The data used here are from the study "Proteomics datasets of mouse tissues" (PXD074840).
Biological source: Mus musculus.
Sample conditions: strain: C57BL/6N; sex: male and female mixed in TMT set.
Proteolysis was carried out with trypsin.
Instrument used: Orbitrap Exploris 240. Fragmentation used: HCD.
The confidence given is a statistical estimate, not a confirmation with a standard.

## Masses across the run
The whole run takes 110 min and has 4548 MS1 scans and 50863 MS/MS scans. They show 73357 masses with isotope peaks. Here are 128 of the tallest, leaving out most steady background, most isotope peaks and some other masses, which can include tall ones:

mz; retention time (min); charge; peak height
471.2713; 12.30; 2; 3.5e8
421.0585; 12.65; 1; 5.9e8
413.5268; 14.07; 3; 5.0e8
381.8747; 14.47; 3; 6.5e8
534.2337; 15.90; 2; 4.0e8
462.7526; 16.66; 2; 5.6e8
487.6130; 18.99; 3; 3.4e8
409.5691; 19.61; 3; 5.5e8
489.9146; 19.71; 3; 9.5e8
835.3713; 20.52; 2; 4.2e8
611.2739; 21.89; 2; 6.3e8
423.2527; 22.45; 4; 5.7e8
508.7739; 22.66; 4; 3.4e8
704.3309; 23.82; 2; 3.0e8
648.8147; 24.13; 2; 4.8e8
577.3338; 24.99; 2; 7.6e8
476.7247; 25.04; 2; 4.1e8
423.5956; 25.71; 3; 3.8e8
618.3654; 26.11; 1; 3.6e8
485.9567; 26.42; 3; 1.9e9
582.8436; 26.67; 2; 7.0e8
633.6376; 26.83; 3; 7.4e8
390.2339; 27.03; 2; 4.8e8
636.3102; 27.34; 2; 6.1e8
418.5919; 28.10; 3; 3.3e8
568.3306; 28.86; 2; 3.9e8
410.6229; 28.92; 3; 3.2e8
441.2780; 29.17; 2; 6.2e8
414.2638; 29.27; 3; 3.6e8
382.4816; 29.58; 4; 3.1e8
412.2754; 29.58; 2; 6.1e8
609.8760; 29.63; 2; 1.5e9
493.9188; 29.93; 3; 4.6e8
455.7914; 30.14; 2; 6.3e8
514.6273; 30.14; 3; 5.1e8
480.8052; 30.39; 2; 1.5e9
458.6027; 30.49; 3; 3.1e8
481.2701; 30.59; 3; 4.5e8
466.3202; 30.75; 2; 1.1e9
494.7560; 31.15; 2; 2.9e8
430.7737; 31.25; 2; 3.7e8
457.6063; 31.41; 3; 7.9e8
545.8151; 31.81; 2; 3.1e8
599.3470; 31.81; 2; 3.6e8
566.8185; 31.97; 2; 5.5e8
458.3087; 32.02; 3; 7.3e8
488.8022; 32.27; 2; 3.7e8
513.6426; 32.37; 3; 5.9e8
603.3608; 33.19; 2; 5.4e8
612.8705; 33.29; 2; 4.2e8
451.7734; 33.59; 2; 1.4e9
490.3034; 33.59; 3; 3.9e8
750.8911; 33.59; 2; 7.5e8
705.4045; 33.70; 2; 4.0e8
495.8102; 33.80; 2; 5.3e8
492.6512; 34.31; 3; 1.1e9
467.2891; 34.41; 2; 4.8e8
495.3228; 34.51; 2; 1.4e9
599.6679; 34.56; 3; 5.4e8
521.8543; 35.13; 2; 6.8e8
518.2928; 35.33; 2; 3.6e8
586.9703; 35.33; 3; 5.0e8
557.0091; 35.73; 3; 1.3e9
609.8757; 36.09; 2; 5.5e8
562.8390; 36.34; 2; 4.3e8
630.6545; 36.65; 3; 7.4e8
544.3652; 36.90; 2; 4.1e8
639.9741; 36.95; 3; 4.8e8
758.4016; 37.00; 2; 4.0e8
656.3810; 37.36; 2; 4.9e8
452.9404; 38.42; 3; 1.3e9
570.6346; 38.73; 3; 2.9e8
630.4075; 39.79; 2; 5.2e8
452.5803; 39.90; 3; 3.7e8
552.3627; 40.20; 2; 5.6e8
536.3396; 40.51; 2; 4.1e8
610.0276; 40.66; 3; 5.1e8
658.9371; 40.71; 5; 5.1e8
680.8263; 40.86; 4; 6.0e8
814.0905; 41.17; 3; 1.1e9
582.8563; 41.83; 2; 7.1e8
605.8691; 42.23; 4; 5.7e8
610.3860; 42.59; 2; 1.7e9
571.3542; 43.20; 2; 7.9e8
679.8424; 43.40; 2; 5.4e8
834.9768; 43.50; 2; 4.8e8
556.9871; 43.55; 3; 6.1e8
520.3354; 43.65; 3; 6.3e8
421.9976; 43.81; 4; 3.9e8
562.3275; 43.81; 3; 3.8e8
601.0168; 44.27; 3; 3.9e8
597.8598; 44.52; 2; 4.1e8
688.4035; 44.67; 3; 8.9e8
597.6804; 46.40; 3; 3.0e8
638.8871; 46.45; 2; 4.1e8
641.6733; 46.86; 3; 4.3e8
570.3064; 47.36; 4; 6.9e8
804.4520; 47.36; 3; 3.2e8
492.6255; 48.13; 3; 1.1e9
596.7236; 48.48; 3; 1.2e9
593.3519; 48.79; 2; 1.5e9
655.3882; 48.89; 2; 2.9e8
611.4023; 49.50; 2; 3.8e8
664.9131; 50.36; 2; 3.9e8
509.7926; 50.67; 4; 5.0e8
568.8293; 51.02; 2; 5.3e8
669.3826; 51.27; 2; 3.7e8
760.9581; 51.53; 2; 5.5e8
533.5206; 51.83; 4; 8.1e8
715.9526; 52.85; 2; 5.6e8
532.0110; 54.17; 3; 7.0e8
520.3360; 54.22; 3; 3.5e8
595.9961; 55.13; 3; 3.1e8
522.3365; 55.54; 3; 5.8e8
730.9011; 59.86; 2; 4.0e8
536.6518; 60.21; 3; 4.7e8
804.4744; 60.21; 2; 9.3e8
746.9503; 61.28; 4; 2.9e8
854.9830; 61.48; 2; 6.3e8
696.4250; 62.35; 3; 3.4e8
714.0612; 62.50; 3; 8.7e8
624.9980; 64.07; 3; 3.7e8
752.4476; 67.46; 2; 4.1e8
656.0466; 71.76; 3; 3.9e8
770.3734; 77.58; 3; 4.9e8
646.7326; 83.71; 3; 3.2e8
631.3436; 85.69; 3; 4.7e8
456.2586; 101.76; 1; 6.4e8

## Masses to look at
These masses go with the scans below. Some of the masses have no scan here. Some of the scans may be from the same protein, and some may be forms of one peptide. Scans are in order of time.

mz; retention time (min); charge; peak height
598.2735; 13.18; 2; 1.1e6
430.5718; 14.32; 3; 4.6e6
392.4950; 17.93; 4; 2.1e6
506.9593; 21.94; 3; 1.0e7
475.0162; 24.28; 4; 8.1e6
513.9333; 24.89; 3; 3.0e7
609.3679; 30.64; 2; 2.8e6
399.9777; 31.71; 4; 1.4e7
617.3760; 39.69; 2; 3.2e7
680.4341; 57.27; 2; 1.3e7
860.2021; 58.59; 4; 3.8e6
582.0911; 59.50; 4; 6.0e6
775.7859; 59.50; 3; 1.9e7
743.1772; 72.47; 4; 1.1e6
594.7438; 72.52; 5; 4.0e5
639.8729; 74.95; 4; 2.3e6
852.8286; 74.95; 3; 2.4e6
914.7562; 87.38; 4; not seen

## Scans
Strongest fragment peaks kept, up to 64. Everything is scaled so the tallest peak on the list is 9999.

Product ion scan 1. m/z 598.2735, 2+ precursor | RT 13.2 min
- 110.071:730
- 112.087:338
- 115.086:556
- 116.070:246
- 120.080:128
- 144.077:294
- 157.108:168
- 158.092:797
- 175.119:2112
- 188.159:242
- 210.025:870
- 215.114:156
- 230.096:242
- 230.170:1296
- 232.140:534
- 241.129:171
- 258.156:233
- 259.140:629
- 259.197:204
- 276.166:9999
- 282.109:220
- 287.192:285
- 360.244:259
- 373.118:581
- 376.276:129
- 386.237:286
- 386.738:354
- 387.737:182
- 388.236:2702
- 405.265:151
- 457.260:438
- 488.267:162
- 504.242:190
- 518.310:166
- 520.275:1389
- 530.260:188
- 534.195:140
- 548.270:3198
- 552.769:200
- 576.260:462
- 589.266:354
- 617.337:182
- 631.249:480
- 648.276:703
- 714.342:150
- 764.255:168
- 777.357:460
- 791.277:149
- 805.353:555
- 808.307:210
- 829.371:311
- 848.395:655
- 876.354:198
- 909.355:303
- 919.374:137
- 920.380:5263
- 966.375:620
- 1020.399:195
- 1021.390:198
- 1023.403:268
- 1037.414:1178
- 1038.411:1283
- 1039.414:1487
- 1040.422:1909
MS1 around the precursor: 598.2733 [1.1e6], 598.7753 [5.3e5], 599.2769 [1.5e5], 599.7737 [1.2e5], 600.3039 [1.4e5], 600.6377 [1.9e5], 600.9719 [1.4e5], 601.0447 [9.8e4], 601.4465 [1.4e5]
Labelled peaks: 175.119 -> y(1) +R, 276.166 -> y(2) +T, 648.276 -> y(5) +PC[Carbamidomethyl]D, 808.307 -> y(6) +C[Carbamidomethyl], 909.355 -> y(7) +T, 287.192 -> b(1) +[TMT6plex]-G, 388.236 -> b(2) +T, 548.270 -> b(3) +C[Carbamidomethyl], 805.353 -> b(5) +PC[Carbamidomethyl], 920.380 -> b(6) +D, 157.108 -> y(1)-H2O, 158.092 -> y(1)-NH3, 258.156 -> y(2)-H2O, 259.140 -> y(2)-NH3, 534.195 -> y(4)-NH3, 631.249 -> y(5)-NH3, 791.277 -> y(6)-NH3, 530.260 -> b(3)-H2O, 259.197 -> a(1), 360.244 -> a(2), 520.275 -> a(3), 777.357 -> a(5), 589.266 -> prec-H2O++, 373.118 -> internal PC[Carbamidomethyl]D, 112.087 -> imm. R-NH3, 230.170 -> cleaved tag
Top candidate: [TMT6plex]-GTC[Carbamidomethyl]PC[Carbamidomethyl]DTR
Est. probability: 99%
From: Voltage-dependent calcium channel subunit alpha-2/delta-1 (Cacna2d1, O08532)

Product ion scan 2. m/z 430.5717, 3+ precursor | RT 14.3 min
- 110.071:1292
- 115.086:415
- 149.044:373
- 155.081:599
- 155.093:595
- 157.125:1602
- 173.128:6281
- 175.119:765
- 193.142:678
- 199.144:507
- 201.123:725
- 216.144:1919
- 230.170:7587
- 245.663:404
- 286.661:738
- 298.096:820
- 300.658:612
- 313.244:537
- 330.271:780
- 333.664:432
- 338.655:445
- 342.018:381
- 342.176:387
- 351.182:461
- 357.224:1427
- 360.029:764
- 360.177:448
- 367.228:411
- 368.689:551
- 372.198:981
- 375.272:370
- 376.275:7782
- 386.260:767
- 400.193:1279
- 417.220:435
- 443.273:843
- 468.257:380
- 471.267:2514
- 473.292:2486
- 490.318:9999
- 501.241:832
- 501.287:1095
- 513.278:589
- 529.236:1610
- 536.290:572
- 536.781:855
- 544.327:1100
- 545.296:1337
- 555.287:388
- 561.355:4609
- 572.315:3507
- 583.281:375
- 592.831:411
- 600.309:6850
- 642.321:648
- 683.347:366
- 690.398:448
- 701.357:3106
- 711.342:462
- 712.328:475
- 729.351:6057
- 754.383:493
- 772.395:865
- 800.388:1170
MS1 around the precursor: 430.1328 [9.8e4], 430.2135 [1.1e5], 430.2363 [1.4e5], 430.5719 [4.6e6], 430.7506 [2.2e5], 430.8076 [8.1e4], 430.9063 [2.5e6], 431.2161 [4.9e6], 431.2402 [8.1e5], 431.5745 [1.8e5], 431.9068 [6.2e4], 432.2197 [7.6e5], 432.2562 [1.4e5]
Labelled peaks: 376.275 -> y(1) +K[TMT6plex], 490.318 -> y(2) +N, 245.663 -> y(2)++, 561.355 -> y(3) +A, 690.398 -> y(4) +E, 545.296 -> y(7)++ +RNE, 201.123 -> b(2) +SL, 357.224 -> b(3) +R, 471.267 -> b(4) +N, 600.309 -> b(5) +E, 300.658 -> b(5)++, 729.351 -> b(6) +E, 800.388 -> b(7) +A, 473.292 -> y(2)-NH3, 544.327 -> y(3)-NH3, 536.290 -> y(7)-H2O++, 536.781 -> y(7)-NH3++, 592.831 -> y(8)-H2O++, 583.281 -> b(5)-NH3, 711.342 -> b(6)-H2O, 712.328 -> b(6)-NH3, 173.128 -> a(2), 443.273 -> a(4), 572.315 -> a(5), 701.357 -> a(6), 772.395 -> a(7), 400.193 -> internal RNE, 513.278 -> internal LRNE, 529.236 -> internal RNEE, 230.170 -> cleaved tag
Top candidate: SLRNEEANK[TMT6plex]
Est. probability: 99%
From: Aldehyde dehydrogenase, dimeric NADP-preferring (Aldh3a1, P47739)

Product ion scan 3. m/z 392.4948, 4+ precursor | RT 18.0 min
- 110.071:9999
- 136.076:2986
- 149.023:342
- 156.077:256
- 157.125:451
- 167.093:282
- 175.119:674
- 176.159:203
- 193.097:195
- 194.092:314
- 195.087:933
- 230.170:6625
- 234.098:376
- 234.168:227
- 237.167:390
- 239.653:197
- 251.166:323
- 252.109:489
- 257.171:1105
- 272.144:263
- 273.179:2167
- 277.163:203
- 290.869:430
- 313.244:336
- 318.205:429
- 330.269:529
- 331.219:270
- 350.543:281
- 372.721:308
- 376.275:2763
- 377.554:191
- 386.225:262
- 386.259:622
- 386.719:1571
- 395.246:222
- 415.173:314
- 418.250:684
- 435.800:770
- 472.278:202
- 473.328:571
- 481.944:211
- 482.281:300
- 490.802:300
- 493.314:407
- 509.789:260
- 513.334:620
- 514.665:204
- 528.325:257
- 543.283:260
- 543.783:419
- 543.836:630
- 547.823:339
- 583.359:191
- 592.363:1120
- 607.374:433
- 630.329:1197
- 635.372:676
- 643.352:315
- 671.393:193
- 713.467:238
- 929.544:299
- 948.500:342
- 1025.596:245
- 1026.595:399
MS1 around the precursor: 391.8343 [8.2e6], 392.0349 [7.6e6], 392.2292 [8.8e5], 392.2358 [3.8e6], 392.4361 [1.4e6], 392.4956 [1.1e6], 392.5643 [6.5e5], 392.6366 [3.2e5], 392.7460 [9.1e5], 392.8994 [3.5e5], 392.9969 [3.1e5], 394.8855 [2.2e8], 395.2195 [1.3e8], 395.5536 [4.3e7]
Labelled peaks: 376.275 -> y(1) +K[TMT6plex], 473.328 -> y(2) +P, 237.167 -> y(2)++, 1025.596 -> y(7), 490.802 -> b(6)++, 547.823 -> b(7)++ +N, 230.170 -> cleaved tag
Top candidate: [TMT6plex]-RRPNVQNPK[TMT6plex]
Est. probability: 90%
From: Voltage-dependent calcium channel subunit alpha-2/delta-1 (Cacna2d1, O08532)

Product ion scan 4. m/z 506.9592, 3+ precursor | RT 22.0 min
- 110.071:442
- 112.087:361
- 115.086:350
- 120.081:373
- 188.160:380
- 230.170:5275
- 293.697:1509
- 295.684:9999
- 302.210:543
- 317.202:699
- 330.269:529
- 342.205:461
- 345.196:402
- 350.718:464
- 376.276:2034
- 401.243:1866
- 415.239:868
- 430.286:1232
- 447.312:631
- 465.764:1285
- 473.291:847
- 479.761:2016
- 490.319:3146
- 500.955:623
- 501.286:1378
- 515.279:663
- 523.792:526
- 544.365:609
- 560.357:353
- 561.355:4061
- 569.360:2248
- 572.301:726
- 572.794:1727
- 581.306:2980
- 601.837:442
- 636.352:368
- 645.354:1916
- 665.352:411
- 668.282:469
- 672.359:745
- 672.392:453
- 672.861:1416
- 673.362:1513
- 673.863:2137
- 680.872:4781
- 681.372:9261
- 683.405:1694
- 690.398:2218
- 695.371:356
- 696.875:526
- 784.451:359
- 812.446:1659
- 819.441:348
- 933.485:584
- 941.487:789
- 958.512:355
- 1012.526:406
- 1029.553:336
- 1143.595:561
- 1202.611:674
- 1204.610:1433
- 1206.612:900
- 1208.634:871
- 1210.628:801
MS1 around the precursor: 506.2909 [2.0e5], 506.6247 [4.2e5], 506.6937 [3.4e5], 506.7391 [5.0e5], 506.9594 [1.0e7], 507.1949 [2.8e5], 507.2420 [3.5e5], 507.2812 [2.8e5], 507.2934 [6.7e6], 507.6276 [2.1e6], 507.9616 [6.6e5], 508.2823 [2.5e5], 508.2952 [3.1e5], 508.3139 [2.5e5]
Relative to scan 2, this peptide measures about 229.16 Da heavier. Shared peaks include scan 2's y(1), y(2), y(3) and y(4). Shifted by that mass, divided by the ion's charge: that scan's b(2) to 430.286, b(5)++ to 415.239, b(6) to 958.512, b(7) to 1029.553.
Labelled peaks: 376.276 -> y(1) +K[TMT6plex], 490.319 -> y(2) +N, 561.355 -> y(3) +A, 690.398 -> y(4) +E, 819.441 -> y(5) +E, 933.485 -> y(6) +N, 601.837 -> y(8)++ +LR, 317.202 -> b(1) +[TMT6plex]-S, 430.286 -> b(2) +L, 293.697 -> b(3)++ +R, 350.718 -> b(4)++ +N, 415.239 -> b(5)++ +E, 958.512 -> b(6) +E, 479.761 -> b(6)++, 1029.553 -> b(7) +A, 515.279 -> b(7)++, 1143.595 -> b(8) +N, 572.301 -> b(8)++, 473.291 -> y(2)-NH3, 672.392 -> y(4)-H2O, 569.360 -> b(3)-NH3, 683.405 -> b(4)-NH3, 342.205 -> b(4)-NH3++, 812.446 -> b(5)-NH3, 941.487 -> b(6)-NH3, 1012.526 -> b(7)-NH3, 500.955 -> prec-H2O+++, 501.286 -> prec-NH3+++, 112.087 -> imm. R-NH3, 230.170 -> cleaved tag
Top candidate: [TMT6plex]-SLRNEEANK[TMT6plex]
Est. probability: 99%
From: Aldehyde dehydrogenase, dimeric NADP-preferring (Aldh3a1, P47739)

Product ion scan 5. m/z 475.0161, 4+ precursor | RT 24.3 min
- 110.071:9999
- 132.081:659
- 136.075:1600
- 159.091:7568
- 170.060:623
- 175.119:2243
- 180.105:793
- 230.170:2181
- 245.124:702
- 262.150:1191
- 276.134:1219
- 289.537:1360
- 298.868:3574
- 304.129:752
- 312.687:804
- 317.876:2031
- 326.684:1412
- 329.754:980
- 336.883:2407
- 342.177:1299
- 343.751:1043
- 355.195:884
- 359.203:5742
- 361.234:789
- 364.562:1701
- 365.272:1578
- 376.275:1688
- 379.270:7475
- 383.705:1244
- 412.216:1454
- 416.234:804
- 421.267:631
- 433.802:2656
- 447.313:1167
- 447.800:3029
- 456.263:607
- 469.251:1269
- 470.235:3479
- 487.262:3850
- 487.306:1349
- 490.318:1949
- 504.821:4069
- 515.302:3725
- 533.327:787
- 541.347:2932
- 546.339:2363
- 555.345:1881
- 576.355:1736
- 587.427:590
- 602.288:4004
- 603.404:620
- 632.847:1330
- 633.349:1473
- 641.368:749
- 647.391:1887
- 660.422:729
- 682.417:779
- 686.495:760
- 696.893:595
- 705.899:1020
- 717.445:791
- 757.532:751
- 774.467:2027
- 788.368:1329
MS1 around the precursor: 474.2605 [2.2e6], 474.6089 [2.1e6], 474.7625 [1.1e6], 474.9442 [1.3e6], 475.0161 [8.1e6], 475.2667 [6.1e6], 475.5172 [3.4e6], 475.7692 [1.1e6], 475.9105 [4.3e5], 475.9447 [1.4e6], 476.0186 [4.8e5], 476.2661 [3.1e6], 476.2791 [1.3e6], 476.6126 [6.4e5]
Labelled peaks: 175.119 -> y(1) +R, 262.150 -> y(2) +S, 359.203 -> y(3) +P, 180.105 -> y(3)++, 487.262 -> y(4) +Q, 602.288 -> y(5) +D, 788.368 -> y(6) +W, 587.427 -> b(1) +[TMT6plex]-K[TMT6plex], 686.495 -> b(2) +V, 343.751 -> b(2)++, 757.532 -> b(3) +A, 379.270 -> b(3)++, 447.800 -> b(4)++ +H, 298.868 -> b(4)+++, 317.876 -> b(5)+++ +G, 504.821 -> b(6)++ +G, 336.883 -> b(6)+++, 555.345 -> b(7)++ +T, 705.899 -> b(9)++ +WD, 245.124 -> y(2)-NH3, 342.177 -> y(3)-NH3, 469.251 -> y(4)-H2O, 470.235 -> y(4)-NH3, 546.339 -> b(7)-H2O++, 696.893 -> b(9)-H2O++, 110.071 -> imm. H, 159.091 -> imm. W, 230.170 -> cleaved tag
Top candidate: [TMT6plex]-K[TMT6plex]VAHGGTWDQPSR
Est. probability: 99%
From: Aldehyde dehydrogenase, dimeric NADP-preferring (Aldh3a1, P47739)
Further peaks fit a co-eluting peptide: [TMT6plex]-EGVHGGGLNK[TMT6plex] (3+), giving 376.275 -> y(1), 416.234 -> b(2), 490.318 -> y(2), 515.302 -> b(3), 603.404 -> y(3), 660.422 -> y(4), 717.445 -> y(5), 774.467 -> y(6)

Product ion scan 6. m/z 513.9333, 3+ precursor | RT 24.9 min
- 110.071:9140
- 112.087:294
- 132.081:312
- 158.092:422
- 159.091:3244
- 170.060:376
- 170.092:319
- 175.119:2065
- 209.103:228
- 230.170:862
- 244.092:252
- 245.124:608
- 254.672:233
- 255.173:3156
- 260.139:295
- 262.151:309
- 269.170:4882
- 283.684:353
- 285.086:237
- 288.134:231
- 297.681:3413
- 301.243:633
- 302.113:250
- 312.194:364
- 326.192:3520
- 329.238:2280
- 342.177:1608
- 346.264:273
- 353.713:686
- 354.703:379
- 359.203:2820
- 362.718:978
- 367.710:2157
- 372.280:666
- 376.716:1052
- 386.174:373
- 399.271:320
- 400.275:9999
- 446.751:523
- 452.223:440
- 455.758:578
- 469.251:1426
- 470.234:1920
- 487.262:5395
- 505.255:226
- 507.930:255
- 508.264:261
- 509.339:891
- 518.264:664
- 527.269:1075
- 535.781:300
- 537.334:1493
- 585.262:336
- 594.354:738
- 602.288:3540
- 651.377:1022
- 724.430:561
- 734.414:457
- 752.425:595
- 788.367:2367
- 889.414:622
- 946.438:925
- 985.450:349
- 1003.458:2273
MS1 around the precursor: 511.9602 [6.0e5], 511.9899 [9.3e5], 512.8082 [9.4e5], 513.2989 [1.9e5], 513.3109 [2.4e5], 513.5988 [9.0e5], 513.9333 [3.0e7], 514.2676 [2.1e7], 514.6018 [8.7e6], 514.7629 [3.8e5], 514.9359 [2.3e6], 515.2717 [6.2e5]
Against scan 5, the neutral mass is about 357.26 Da lighter. Shared peaks include that scan's y(1), y(2), y(3), y(4), y(5) and y(6). Shifted by that mass, divided by the ion's charge: scan 5's b(2) to 329.238 (b(1) here), b(3) to 400.275 (b(2) here), b(4)++ to 269.170 (b(3)++ here), b(6)++ to 326.192 (b(5)++ here), b(7)++ to 376.716 (b(6)++ here).
Labelled peaks: 175.119 -> y(1) +R, 262.151 -> y(2) +S, 359.203 -> y(3) +P, 487.262 -> y(4) +Q, 602.288 -> y(5) +D, 788.367 -> y(6) +W, 889.414 -> y(7) +T, 946.438 -> y(8) +G, 1003.458 -> y(9) +G, 329.238 -> b(1) +[TMT6plex]-V, 400.275 -> b(2) +A, 537.334 -> b(3) +H, 269.170 -> b(3)++, 594.354 -> b(4) +G, 297.681 -> b(4)++, 651.377 -> b(5) +G, 326.192 -> b(5)++, 752.425 -> b(6) +T, 376.716 -> b(6)++, 527.269 -> b(8)++ +WD, 158.092 -> y(1)-NH3, 245.124 -> y(2)-NH3, 342.177 -> y(3)-NH3, 469.251 -> y(4)-H2O, 470.234 -> y(4)-NH3, 585.262 -> y(5)-NH3, 386.174 -> y(6)-NH3++, 985.450 -> y(9)-H2O, 734.414 -> b(6)-H2O, 367.710 -> b(6)-H2O++, 518.264 -> b(8)-H2O++, 301.243 -> a(1), 372.280 -> a(2), 509.339 -> a(3), 724.430 -> a(6), 507.930 -> prec-H2O+++, 209.103 -> internal AH, 244.092 -> internal DQ, 260.139 -> internal TW-CO, 288.134 -> internal TW, 302.113 -> internal WD, 110.071 -> imm. H, 112.087 -> imm. R-NH3, 159.091 -> imm. W, 230.170 -> cleaved tag, 508.264 -> prec-H2O+++ 13C
Top candidate: [TMT6plex]-VAHGGTWDQPSR
Est. probability: 99%
From: Aldehyde dehydrogenase, dimeric NADP-preferring (Aldh3a1, P47739)

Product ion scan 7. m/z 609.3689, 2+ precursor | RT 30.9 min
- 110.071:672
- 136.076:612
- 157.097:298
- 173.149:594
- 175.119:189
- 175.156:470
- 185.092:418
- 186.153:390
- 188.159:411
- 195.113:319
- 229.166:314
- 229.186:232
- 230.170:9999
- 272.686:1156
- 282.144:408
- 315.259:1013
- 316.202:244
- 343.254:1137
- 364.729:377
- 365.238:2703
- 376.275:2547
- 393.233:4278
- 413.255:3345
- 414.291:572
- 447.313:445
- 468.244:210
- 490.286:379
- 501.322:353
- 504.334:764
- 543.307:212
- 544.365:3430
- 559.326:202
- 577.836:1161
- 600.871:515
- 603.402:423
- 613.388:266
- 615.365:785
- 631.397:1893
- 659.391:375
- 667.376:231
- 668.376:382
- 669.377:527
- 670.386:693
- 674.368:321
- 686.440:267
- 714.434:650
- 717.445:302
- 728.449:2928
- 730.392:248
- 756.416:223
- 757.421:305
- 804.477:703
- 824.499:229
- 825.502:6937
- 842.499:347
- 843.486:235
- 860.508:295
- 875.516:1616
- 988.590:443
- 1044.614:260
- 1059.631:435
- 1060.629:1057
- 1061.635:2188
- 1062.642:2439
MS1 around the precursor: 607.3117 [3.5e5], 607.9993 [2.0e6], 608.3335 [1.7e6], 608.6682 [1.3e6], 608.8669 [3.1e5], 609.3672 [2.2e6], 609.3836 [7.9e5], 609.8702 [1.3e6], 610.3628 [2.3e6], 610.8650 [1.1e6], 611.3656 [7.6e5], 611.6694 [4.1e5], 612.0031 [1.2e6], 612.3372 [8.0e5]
Labelled peaks: 376.275 -> y(1) +K[TMT6plex], 447.313 -> y(2) +A, 544.365 -> y(3) +P, 631.397 -> y(4) +S, 316.202 -> y(4)++, 728.449 -> y(5) +P, 364.729 -> y(5)++, 825.502 -> y(6) +P, 413.255 -> y(6)++, 393.233 -> b(1) +[TMT6plex]-Y, 490.286 -> b(2) +P, 674.368 -> b(4) +PS, 613.388 -> y(4)-H2O, 365.238 -> a(1), 157.097 -> internal PS-CO, 185.092 -> internal PS, 195.113 -> internal PP, 282.144 -> internal PPS, 136.076 -> imm. Y, 230.170 -> cleaved tag
Top candidate: [TMT6plex]-YPPSPAK[TMT6plex]
Est. probability: 99%
From: Aldehyde dehydrogenase, dimeric NADP-preferring (Aldh3a1, P47739)

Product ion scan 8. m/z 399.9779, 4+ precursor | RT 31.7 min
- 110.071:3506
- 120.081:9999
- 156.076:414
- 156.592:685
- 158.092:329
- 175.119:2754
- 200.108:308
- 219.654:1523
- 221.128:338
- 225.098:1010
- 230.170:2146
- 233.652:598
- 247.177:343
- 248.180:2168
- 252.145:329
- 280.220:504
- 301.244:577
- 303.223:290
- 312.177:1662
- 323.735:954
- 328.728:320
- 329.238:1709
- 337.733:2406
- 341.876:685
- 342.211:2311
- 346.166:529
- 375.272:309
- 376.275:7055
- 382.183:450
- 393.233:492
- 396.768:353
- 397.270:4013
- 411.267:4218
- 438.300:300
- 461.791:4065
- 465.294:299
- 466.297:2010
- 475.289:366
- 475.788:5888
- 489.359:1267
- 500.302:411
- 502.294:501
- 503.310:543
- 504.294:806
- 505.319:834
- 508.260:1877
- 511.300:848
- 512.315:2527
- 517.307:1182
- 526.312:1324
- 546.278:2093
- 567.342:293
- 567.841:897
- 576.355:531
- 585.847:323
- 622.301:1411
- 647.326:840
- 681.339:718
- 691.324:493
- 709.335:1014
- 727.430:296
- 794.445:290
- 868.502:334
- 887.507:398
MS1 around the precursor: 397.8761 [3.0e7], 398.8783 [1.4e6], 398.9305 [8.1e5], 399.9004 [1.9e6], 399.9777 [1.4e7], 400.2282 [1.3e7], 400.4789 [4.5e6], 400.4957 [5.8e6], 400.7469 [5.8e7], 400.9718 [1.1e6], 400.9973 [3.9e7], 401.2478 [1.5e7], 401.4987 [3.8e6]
Labelled peaks: 175.119 -> y(1) +R, 312.177 -> y(2) +H, 156.592 -> y(2)++, 200.108 -> y(3)++ +S, 546.278 -> y(4) +F, 647.326 -> y(5) +T, 337.733 -> b(2)++ +[TMT6plex]-K[TMT6plex]S, 411.267 -> b(3)++ +F, 475.788 -> b(4)++ +E, 526.312 -> b(5)++ +T, 158.092 -> y(1)-NH3, 382.183 -> y(3)-NH3, 328.728 -> b(2)-H2O++, 517.307 -> b(5)-H2O++, 225.098 -> internal SH, 110.071 -> imm. H, 120.081 -> imm. F, 230.170 -> cleaved tag
Top candidate: [TMT6plex]-K[TMT6plex]SFETFSHR
Est. probability: 99%
From: Aldehyde dehydrogenase, dimeric NADP-preferring (Aldh3a1, P47739)

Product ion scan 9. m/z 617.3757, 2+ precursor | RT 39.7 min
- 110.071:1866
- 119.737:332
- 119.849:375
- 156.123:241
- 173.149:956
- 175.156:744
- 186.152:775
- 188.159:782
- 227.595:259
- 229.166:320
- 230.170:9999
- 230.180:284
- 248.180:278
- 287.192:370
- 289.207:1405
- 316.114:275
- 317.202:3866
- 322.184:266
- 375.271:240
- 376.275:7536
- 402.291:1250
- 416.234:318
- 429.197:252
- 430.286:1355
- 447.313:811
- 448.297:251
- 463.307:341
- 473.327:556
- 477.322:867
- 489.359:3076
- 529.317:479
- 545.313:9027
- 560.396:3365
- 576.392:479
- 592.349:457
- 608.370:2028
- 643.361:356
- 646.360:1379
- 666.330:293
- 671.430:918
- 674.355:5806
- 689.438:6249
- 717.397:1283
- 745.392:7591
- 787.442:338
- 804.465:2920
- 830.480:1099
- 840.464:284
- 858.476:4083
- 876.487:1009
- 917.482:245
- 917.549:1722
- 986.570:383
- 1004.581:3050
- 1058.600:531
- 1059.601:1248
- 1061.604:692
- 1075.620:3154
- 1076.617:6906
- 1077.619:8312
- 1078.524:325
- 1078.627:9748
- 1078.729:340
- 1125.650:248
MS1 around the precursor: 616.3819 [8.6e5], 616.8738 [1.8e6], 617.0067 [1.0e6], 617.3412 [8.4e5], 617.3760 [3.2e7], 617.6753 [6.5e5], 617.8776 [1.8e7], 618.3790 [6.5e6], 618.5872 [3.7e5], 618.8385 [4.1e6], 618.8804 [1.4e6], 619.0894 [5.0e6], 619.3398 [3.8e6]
Labelled peaks: 376.275 -> y(1) +K[TMT6plex], 489.359 -> y(2) +I, 560.396 -> y(3) +A, 689.438 -> y(4) +E, 804.465 -> y(5) +D, 917.549 -> y(6) +L, 317.202 -> b(1) +[TMT6plex]-S, 430.286 -> b(2) +L, 545.313 -> b(3) +D, 674.355 -> b(4) +E, 745.392 -> b(5) +A, 858.476 -> b(6) +I, 671.430 -> y(4)-H2O, 787.442 -> y(5)-NH3, 840.464 -> b(6)-H2O, 289.207 -> a(1), 402.291 -> a(2), 646.360 -> a(4), 717.397 -> a(5), 830.480 -> a(6), 608.370 -> prec-H2O++, 316.114 -> internal DEA, 429.197 -> internal LDEA, 230.170 -> cleaved tag
Top candidate: [TMT6plex]-SLDEAIK[TMT6plex]
Est. probability: 99%
From: Aldehyde dehydrogenase, dimeric NADP-preferring (Aldh3a1, P47739) (or a close relative)

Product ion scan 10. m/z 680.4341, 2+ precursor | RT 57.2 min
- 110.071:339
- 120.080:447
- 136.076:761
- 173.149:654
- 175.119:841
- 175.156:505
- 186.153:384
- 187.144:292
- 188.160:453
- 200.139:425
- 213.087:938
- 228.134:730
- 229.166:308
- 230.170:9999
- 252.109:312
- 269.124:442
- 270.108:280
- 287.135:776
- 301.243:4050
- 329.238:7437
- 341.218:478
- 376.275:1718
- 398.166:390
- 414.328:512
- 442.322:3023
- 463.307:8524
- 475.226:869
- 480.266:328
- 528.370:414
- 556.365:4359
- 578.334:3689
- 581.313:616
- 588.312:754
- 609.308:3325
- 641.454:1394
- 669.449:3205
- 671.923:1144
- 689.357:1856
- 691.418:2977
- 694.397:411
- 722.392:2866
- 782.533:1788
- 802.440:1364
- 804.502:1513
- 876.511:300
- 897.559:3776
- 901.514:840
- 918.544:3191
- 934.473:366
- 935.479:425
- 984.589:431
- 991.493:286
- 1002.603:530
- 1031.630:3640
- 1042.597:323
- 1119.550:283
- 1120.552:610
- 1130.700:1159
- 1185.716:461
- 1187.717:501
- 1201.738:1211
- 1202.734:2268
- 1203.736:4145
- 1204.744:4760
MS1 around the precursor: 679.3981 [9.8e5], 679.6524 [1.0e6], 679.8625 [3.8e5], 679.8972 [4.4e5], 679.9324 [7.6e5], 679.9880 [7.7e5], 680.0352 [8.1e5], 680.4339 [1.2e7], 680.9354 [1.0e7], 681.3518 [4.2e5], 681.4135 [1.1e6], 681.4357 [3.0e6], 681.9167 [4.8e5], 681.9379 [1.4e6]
Labelled peaks: 376.275 -> y(1) +K[TMT6plex], 463.307 -> y(2) +S, 578.334 -> y(3) +D, 691.418 -> y(4) +I, 804.502 -> y(5) +L, 918.544 -> y(6) +N, 1031.630 -> y(7) +I, 329.238 -> b(1) +[TMT6plex]-V, 442.322 -> b(2) +I, 556.365 -> b(3) +N, 669.449 -> b(4) +L, 782.533 -> b(5) +I, 897.559 -> b(6) +D, 984.589 -> b(7) +S, 901.514 -> y(6)-NH3, 301.243 -> a(1), 414.328 -> a(2), 528.370 -> a(3), 641.454 -> a(4), 671.923 -> prec-NH3++, 200.139 -> internal IN-CO, 228.134 -> internal IN, 341.218 -> internal INL, 230.170 -> cleaved tag
Top candidate: [TMT6plex]-VINLIDSK[TMT6plex]
Est. probability: 99%
From: Aldehyde dehydrogenase, dimeric NADP-preferring (Aldh3a1, P47739)

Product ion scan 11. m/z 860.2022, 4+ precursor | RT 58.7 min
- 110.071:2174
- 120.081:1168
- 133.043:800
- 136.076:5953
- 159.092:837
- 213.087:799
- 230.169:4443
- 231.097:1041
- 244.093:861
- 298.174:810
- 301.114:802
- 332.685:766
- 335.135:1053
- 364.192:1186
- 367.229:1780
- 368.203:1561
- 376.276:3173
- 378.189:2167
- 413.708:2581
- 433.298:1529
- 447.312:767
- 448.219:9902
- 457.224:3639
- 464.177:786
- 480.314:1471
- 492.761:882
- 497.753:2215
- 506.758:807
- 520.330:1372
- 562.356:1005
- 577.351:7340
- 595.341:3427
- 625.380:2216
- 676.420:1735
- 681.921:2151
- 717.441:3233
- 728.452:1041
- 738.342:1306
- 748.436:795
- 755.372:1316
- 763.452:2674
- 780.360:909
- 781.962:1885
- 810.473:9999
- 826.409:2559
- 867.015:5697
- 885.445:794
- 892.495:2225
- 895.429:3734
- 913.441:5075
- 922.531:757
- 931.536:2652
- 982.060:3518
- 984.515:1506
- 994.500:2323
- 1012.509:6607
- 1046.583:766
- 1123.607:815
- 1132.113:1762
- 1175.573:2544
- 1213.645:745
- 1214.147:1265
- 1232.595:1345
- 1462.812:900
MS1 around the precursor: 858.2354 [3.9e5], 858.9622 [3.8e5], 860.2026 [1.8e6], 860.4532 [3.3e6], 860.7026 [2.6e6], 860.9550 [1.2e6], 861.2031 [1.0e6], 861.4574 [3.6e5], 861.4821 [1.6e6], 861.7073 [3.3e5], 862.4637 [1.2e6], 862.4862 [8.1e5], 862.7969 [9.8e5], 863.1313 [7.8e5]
Labelled peaks: 376.276 -> y(1) +K[TMT6plex], 433.298 -> y(2) +G, 520.330 -> y(3) +S, 577.351 -> y(4) +G, 676.420 -> y(5) +V, 763.452 -> y(6) +S, 892.495 -> y(7) +E, 625.380 -> y(8)++ +K[TMT6plex], 681.921 -> y(9)++ +L, 717.441 -> y(10)++ +A, 781.962 -> y(11)++ +E, 810.473 -> y(12)++ +G, 867.015 -> y(13)++ +I, 931.536 -> y(14)++ +E, 982.060 -> y(15)++ +T, 1046.583 -> y(16)++ +E, 1132.113 -> y(18)++ +GN, 1213.645 -> y(19)++ +Y, 367.229 -> b(1) +[TMT6plex]-H, 480.314 -> b(2) +I, 595.341 -> b(3) +D, 298.174 -> b(3)++, 755.372 -> b(4) +C[Carbamidomethyl], 378.189 -> b(4)++, 826.409 -> b(5) +A, 413.708 -> b(5)++, 913.441 -> b(6) +S, 457.224 -> b(6)++, 1012.509 -> b(7) +V, 506.758 -> b(7)++, 1175.573 -> b(8) +Y, 1232.595 -> b(9) +G, 738.342 -> b(11)++ +NE, 922.531 -> y(14)-H2O++, 1123.607 -> y(18)-NH3++, 895.429 -> b(6)-H2O, 448.219 -> b(6)-H2O++, 994.500 -> b(7)-H2O, 497.753 -> b(7)-H2O++, 780.360 -> b(12)-NH3++, 885.445 -> a(6), 984.515 -> a(7), 213.087 -> internal ET-H2O, 231.097 -> internal ET, 244.093 -> internal NE, 301.114 -> internal GNE, 335.135 -> internal YGN, 464.177 -> internal YGNE, 110.071 -> imm. H, 133.043 -> imm. C(cam), 136.076 -> imm. Y, 230.169 -> cleaved tag, 1214.147 -> y(19)++ 13C
Top candidate: [TMT6plex]-HIDC[Carbamidomethyl]ASVYGNETEIGEALK[TMT6plex]ESVGSGK[TMT6plex]
Est. probability: 99%
From: Aldo-keto reductase family 1 member A1 (Akr1a1, Q9JII6)

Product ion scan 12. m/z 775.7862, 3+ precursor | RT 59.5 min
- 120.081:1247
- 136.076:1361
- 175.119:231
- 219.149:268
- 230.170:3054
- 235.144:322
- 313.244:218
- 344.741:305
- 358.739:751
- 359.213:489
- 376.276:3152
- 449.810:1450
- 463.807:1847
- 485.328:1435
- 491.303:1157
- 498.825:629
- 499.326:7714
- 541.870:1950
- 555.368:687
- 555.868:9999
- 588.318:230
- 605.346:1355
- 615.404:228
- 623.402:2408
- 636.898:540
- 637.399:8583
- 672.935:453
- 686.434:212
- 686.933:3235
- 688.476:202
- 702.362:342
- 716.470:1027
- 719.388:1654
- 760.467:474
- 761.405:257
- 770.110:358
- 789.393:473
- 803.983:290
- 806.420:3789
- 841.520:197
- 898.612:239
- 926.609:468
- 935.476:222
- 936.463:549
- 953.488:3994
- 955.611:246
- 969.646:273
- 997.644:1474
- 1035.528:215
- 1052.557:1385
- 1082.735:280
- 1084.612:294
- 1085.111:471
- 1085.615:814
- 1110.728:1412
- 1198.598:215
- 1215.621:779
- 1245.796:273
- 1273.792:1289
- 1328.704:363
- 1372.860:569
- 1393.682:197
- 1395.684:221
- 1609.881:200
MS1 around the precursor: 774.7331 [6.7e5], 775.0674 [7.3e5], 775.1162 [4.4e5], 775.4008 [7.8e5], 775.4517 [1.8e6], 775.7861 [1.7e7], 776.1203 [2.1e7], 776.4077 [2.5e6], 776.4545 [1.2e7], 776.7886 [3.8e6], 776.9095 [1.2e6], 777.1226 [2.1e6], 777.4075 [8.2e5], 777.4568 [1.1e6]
Labelled peaks: 376.276 -> y(1) +K[TMT6plex], 491.303 -> y(2) +D, 605.346 -> y(3) +N, 719.388 -> y(4) +N, 806.420 -> y(5) +S, 953.488 -> y(6) +F, 1052.557 -> y(7) +V, 1215.621 -> y(8) +Y, 1328.704 -> y(9) +L, 1609.881 -> y(12) +PLA, 359.213 -> b(1) +[TMT6plex]-E, 716.470 -> b(2) +K[TMT6plex], 358.739 -> b(2)++, 926.609 -> b(4) +PL, 463.807 -> b(4)++, 997.644 -> b(5) +A, 499.326 -> b(5)++, 1110.728 -> b(6) +L, 555.868 -> b(6)++, 1273.792 -> b(7) +Y, 637.399 -> b(7)++, 1372.860 -> b(8) +V, 686.933 -> b(8)++, 760.467 -> b(9)++ +F, 803.983 -> b(10)++ +S, 588.318 -> y(3)-NH3, 702.362 -> y(4)-NH3, 789.393 -> y(5)-NH3, 935.476 -> y(6)-H2O, 936.463 -> y(6)-NH3, 1035.528 -> y(7)-NH3, 1198.598 -> y(8)-NH3, 688.476 -> a(2), 898.612 -> a(4), 969.646 -> a(5), 1082.735 -> a(6), 1245.796 -> a(7), 770.110 -> prec-NH3+++, 120.081 -> imm. F, 136.076 -> imm. Y, 230.170 -> cleaved tag
Top candidate: [TMT6plex]-EK[TMT6plex]PLALYVFSNNDK[TMT6plex]
Est. probability: 99%
From: Aldehyde dehydrogenase, dimeric NADP-preferring (Aldh3a1, P47739)

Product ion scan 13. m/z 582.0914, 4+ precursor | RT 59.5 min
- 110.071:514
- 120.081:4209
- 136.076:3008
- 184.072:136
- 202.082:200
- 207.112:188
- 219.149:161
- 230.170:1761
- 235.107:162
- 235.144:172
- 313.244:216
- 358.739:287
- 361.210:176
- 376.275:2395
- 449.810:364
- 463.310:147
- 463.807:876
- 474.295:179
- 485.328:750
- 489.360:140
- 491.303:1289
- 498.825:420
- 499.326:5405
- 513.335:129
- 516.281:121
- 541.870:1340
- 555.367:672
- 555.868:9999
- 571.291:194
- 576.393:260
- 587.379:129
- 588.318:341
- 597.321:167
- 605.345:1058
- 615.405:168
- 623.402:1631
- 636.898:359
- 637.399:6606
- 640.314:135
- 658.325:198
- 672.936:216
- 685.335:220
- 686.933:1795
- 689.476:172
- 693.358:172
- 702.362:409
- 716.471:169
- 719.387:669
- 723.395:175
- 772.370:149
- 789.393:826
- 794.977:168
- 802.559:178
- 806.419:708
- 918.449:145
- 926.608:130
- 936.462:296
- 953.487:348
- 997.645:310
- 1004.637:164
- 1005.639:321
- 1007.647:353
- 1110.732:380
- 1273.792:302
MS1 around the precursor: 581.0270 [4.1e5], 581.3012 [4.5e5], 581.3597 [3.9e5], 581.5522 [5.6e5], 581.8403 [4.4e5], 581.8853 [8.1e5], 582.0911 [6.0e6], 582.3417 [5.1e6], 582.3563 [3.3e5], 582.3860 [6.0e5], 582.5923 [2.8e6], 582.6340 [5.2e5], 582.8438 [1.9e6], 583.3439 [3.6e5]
Same neutral mass as scan 12, at another charge and at about the same time. Recurring here: that scan's b(7)++, b(8)++, y(1), y(2), y(3), y(4), y(5) and y(6).
Labelled peaks: 376.275 -> y(1) +K[TMT6plex], 491.303 -> y(2) +D, 605.345 -> y(3) +N, 719.387 -> y(4) +N, 806.419 -> y(5) +S, 953.487 -> y(6) +F, 716.471 -> b(2) +[TMT6plex]-EK[TMT6plex], 358.739 -> b(2)++, 926.608 -> b(4) +PL, 463.807 -> b(4)++, 997.645 -> b(5) +A, 499.326 -> b(5)++, 1110.732 -> b(6) +L, 555.868 -> b(6)++, 1273.792 -> b(7) +Y, 637.399 -> b(7)++, 686.933 -> b(8)++ +V, 588.318 -> y(3)-NH3, 702.362 -> y(4)-NH3, 789.393 -> y(5)-NH3, 936.462 -> y(6)-NH3, 794.977 -> b(10)-H2O++, 184.072 -> internal SN-H2O, 202.082 -> internal SN, 207.112 -> internal FS-CO, 235.107 -> internal FS, 120.081 -> imm. F, 136.076 -> imm. Y, 230.170 -> cleaved tag
Top candidate: [TMT6plex]-EK[TMT6plex]PLALYVFSNNDK[TMT6plex]
Est. probability: 99%
From: Aldehyde dehydrogenase, dimeric NADP-preferring (Aldh3a1, P47739)

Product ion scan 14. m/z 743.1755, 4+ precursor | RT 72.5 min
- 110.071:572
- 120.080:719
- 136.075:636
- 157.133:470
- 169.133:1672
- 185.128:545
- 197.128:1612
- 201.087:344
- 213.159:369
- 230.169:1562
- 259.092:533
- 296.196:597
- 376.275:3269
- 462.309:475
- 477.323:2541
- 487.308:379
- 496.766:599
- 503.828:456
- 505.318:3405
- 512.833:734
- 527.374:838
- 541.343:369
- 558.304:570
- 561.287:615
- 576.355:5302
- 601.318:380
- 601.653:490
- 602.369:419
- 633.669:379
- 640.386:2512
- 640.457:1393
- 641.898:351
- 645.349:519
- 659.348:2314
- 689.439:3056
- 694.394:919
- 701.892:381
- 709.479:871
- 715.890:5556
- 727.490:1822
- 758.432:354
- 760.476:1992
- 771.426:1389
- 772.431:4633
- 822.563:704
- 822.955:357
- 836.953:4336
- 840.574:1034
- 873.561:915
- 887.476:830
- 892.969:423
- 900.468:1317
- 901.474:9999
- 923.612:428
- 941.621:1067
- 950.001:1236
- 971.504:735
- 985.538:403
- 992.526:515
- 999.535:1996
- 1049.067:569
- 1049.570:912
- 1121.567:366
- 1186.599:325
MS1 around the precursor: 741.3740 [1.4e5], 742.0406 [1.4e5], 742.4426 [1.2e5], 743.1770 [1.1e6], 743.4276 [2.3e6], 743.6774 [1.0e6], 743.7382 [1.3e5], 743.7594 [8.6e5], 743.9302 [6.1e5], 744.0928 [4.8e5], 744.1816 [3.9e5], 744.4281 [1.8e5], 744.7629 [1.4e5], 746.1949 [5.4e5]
Labelled peaks: 376.275 -> y(1) +K[TMT6plex], 505.318 -> y(2) +E, 576.355 -> y(3) +A, 689.439 -> y(4) +L, 760.476 -> y(5) +A, 873.561 -> y(6) +L, 992.526 -> b(6), 496.766 -> b(6)++, 1121.567 -> b(7) +E, 561.287 -> b(7)++, 659.348 -> b(9)++ +PV, 715.890 -> b(10)++ +L, 772.431 -> b(11)++ +L, 836.953 -> b(12)++ +E, 558.304 -> b(12)+++, 901.474 -> b(13)++ +E, 601.318 -> b(13)+++, 950.001 -> b(14)++ +P, 633.669 -> b(14)+++, 999.535 -> b(15)++ +V, 1049.067 -> b(16)++ +V, 487.308 -> y(2)-H2O, 157.133 -> internal LA-CO, 169.133 -> internal PV-CO, 185.128 -> internal LA, 197.128 -> internal PV, 201.087 -> internal AE, 213.159 -> internal VL, 259.092 -> internal EE, 296.196 -> internal PVV, 110.071 -> imm. H, 230.169 -> cleaved tag, 601.653 -> b(13)+++ 13C, 1049.570 -> b(16)++ 13C
Top candidate: [TMT6plex]-AWRHPDEPVLLEEPVVLALAEK[TMT6plex]
Est. probability: 99%
From: Aldo-keto reductase family 1 member A1 (Akr1a1, Q9JII6)
Further peaks fit a co-eluting peptide: [TMT6plex]-LALLSLTTGGTAEMYTK[TMT6plex] (3+), giving 477.323 -> y(2), 527.374 -> b(3), 640.386 -> y(3), 640.457 -> b(4), 727.490 -> b(5), 771.426 -> y(4), 840.574 -> b(6), 900.468 -> y(5), 941.621 -> b(7), 971.504 -> y(6), 1186.599 -> y(9)

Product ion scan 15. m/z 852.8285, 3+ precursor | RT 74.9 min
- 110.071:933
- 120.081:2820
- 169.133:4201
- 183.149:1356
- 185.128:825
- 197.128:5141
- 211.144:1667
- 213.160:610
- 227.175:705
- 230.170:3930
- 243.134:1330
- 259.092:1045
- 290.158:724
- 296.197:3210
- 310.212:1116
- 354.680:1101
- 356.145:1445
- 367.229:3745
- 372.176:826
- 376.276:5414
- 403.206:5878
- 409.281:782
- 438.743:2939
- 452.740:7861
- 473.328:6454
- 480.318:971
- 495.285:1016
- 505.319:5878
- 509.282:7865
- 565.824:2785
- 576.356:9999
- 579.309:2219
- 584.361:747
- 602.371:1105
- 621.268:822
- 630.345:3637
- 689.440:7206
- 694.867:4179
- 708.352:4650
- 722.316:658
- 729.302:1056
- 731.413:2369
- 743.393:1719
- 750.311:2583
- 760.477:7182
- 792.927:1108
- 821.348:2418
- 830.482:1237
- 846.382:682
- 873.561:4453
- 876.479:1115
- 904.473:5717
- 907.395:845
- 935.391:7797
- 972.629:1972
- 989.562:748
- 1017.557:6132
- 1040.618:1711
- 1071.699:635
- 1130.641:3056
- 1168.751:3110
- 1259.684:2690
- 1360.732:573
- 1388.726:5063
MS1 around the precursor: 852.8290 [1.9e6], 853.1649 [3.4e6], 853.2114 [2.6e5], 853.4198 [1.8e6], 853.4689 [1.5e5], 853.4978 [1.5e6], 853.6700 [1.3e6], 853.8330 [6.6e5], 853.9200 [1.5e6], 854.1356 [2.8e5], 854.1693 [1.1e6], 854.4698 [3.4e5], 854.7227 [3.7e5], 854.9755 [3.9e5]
Relative to scan 14, the neutral mass is about 413.21 Da lighter. The peaks in common include scan 14's y(1), y(2), y(3), y(4), y(5) and y(6). Moved by the same mass, divided by the ion's charge: that scan's b(6) to 579.309 (b(3) here), b(6)++ to 290.158 (b(3)++ here), b(7) to 708.352 (b(4) here), b(7)++ to 354.680 (b(4)++ here), b(9)++ to 452.740 (b(6)++ here).
Labelled peaks: 376.276 -> y(1) +K[TMT6plex], 505.319 -> y(2) +E, 576.356 -> y(3) +A, 689.440 -> y(4) +L, 760.477 -> y(5) +A, 873.561 -> y(6) +L, 972.629 -> y(7) +V, 1071.699 -> y(8) +V, 1168.751 -> y(9) +P, 367.229 -> b(1) +[TMT6plex]-H, 579.309 -> b(3) +PD, 290.158 -> b(3)++, 708.352 -> b(4) +E, 354.680 -> b(4)++, 403.206 -> b(5)++ +P, 904.473 -> b(6) +V, 452.740 -> b(6)++, 1017.557 -> b(7) +L, 509.282 -> b(7)++, 1130.641 -> b(8) +L, 565.824 -> b(8)++, 1259.684 -> b(9) +E, 630.345 -> b(9)++, 1388.726 -> b(10) +E, 694.867 -> b(10)++, 743.393 -> b(11)++ +P, 792.927 -> b(12)++ +V, 876.479 -> a(6), 989.562 -> a(7), 1360.732 -> a(10), 169.133 -> internal PV-CO, 185.128 -> internal LA, 197.128 -> internal PV, 213.160 -> internal VL, 227.175 -> internal LL, 243.134 -> internal LE, 259.092 -> internal EE, 296.197 -> internal PVV, 310.212 -> internal PVL, 356.145 -> internal EEP, 372.176 -> internal LEE, 409.281 -> internal PVVL, 480.318 -> internal PVVLA, 110.071 -> imm. H, 230.170 -> cleaved tag
Top candidate: [TMT6plex]-HPDEPVLLEEPVVLALAEK[TMT6plex]
Est. probability: 99%
From: Aldo-keto reductase family 1 member A1 (Akr1a1, Q9JII6)

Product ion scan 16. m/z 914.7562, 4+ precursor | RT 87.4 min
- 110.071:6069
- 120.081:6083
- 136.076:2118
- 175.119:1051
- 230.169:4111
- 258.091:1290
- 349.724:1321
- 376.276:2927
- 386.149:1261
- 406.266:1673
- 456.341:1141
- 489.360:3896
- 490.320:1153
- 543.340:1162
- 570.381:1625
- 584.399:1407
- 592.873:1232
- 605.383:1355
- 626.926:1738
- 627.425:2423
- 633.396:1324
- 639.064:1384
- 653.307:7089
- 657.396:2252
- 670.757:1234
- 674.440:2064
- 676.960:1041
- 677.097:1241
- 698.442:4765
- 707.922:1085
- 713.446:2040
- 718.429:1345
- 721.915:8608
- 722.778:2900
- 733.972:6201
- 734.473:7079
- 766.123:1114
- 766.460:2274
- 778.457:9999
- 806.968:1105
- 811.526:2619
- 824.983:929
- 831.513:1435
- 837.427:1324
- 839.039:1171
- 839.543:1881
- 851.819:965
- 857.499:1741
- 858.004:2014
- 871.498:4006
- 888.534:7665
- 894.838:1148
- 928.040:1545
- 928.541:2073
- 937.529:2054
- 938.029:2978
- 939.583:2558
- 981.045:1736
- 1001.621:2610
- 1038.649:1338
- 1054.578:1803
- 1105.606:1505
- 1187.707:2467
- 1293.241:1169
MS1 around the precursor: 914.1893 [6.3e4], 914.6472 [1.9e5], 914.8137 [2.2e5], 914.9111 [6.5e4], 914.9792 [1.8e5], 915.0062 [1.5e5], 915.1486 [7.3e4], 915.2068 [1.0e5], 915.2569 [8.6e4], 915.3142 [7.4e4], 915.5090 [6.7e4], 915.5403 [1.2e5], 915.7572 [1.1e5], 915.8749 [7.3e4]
Labelled peaks: 376.276 -> y(1) +K[TMT6plex], 490.320 -> y(2) +N, 674.440 -> y(4) +AL, 937.529 -> y(12)++, 981.045 -> y(13)++ +S, 1054.578 -> y(14)++ +F, 456.341 -> b(2) +[TMT6plex]-IL, 584.399 -> b(3) +Q, 698.442 -> b(4) +N, 811.526 -> b(5) +I, 939.583 -> b(6) +Q, 1038.649 -> b(7) +V, 120.081 -> imm. F, 230.169 -> cleaved tag, 938.029 -> y(12)++ 13C
Top candidate: [TMT6plex]-ILQNIQVFDFTFSPEEMK[TMT6plex]QLDALNK[TMT6plex]
Est. probability: 99%
From: Aldo-keto reductase family 1 member A1 (Akr1a1, Q9JII6)

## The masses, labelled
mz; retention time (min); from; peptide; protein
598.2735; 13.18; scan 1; [TMT6plex]-GTC[Carbamidomethyl]PC[Carbamidomethyl]DTR; Cacna2d1
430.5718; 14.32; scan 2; SLRNEEANK[TMT6plex]; Aldh3a1
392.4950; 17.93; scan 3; [TMT6plex]-RRPNVQNPK[TMT6plex]; Cacna2d1
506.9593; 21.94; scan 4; [TMT6plex]-SLRNEEANK[TMT6plex]; Aldh3a1
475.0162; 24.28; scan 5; [TMT6plex]-K[TMT6plex]VAHGGTWDQPSR; Aldh3a1
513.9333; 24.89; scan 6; [TMT6plex]-VAHGGTWDQPSR; Aldh3a1
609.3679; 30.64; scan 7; [TMT6plex]-YPPSPAK[TMT6plex]; Aldh3a1
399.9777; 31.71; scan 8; [TMT6plex]-K[TMT6plex]SFETFSHR; Aldh3a1
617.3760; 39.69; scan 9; [TMT6plex]-SLDEAIK[TMT6plex]; Aldh3a1 (or a close relative)
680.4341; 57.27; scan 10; [TMT6plex]-VINLIDSK[TMT6plex]; Aldh3a1
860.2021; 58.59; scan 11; [TMT6plex]-HIDC[Carbamidomethyl]ASVYGNETEIGEALK[TMT6plex]ESVGSGK[TMT6plex]; Akr1a1
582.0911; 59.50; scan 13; [TMT6plex]-EK[TMT6plex]PLALYVFSNNDK[TMT6plex]; Aldh3a1
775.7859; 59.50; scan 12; [TMT6plex]-EK[TMT6plex]PLALYVFSNNDK[TMT6plex]; Aldh3a1
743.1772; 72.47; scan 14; [TMT6plex]-AWRHPDEPVLLEEPVVLALAEK[TMT6plex]; Akr1a1
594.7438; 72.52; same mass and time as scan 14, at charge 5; [TMT6plex]-AWRHPDEPVLLEEPVVLALAEK[TMT6plex]; Akr1a1
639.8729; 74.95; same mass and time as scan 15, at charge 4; [TMT6plex]-HPDEPVLLEEPVVLALAEK[TMT6plex]; Akr1a1
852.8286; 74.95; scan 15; [TMT6plex]-HPDEPVLLEEPVVLALAEK[TMT6plex]; Akr1a1
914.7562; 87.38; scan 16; [TMT6plex]-ILQNIQVFDFTFSPEEMK[TMT6plex]QLDALNK[TMT6plex]; Akr1a1

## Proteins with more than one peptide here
- Scans 1 and 3: 2 peptides of Voltage-dependent calcium channel subunit alpha-2/delta-1 (Cacna2d1, O08532). These scans cover residues 544-552 and 1022-1029 of its 1103 residues.
- Scans 2, 4, 5, 6, 7, 8, 9, 10, 12 and 13: 8 peptides of Aldehyde dehydrogenase, dimeric NADP-preferring (Aldh3a1, P47739). These scans cover residues 294-314, 347-353, 359-372, 417-425, 432-440 and 443-449 of its 453 residues. 1 of the peptides could also come from a close relative.
- Scans 11, 14, 15 and 16: 4 peptides of Aldo-keto reductase family 1 member A1 (Akr1a1, Q9JII6). These scans cover residues 43-68, 219-240 and 270-294 of its 325 residues.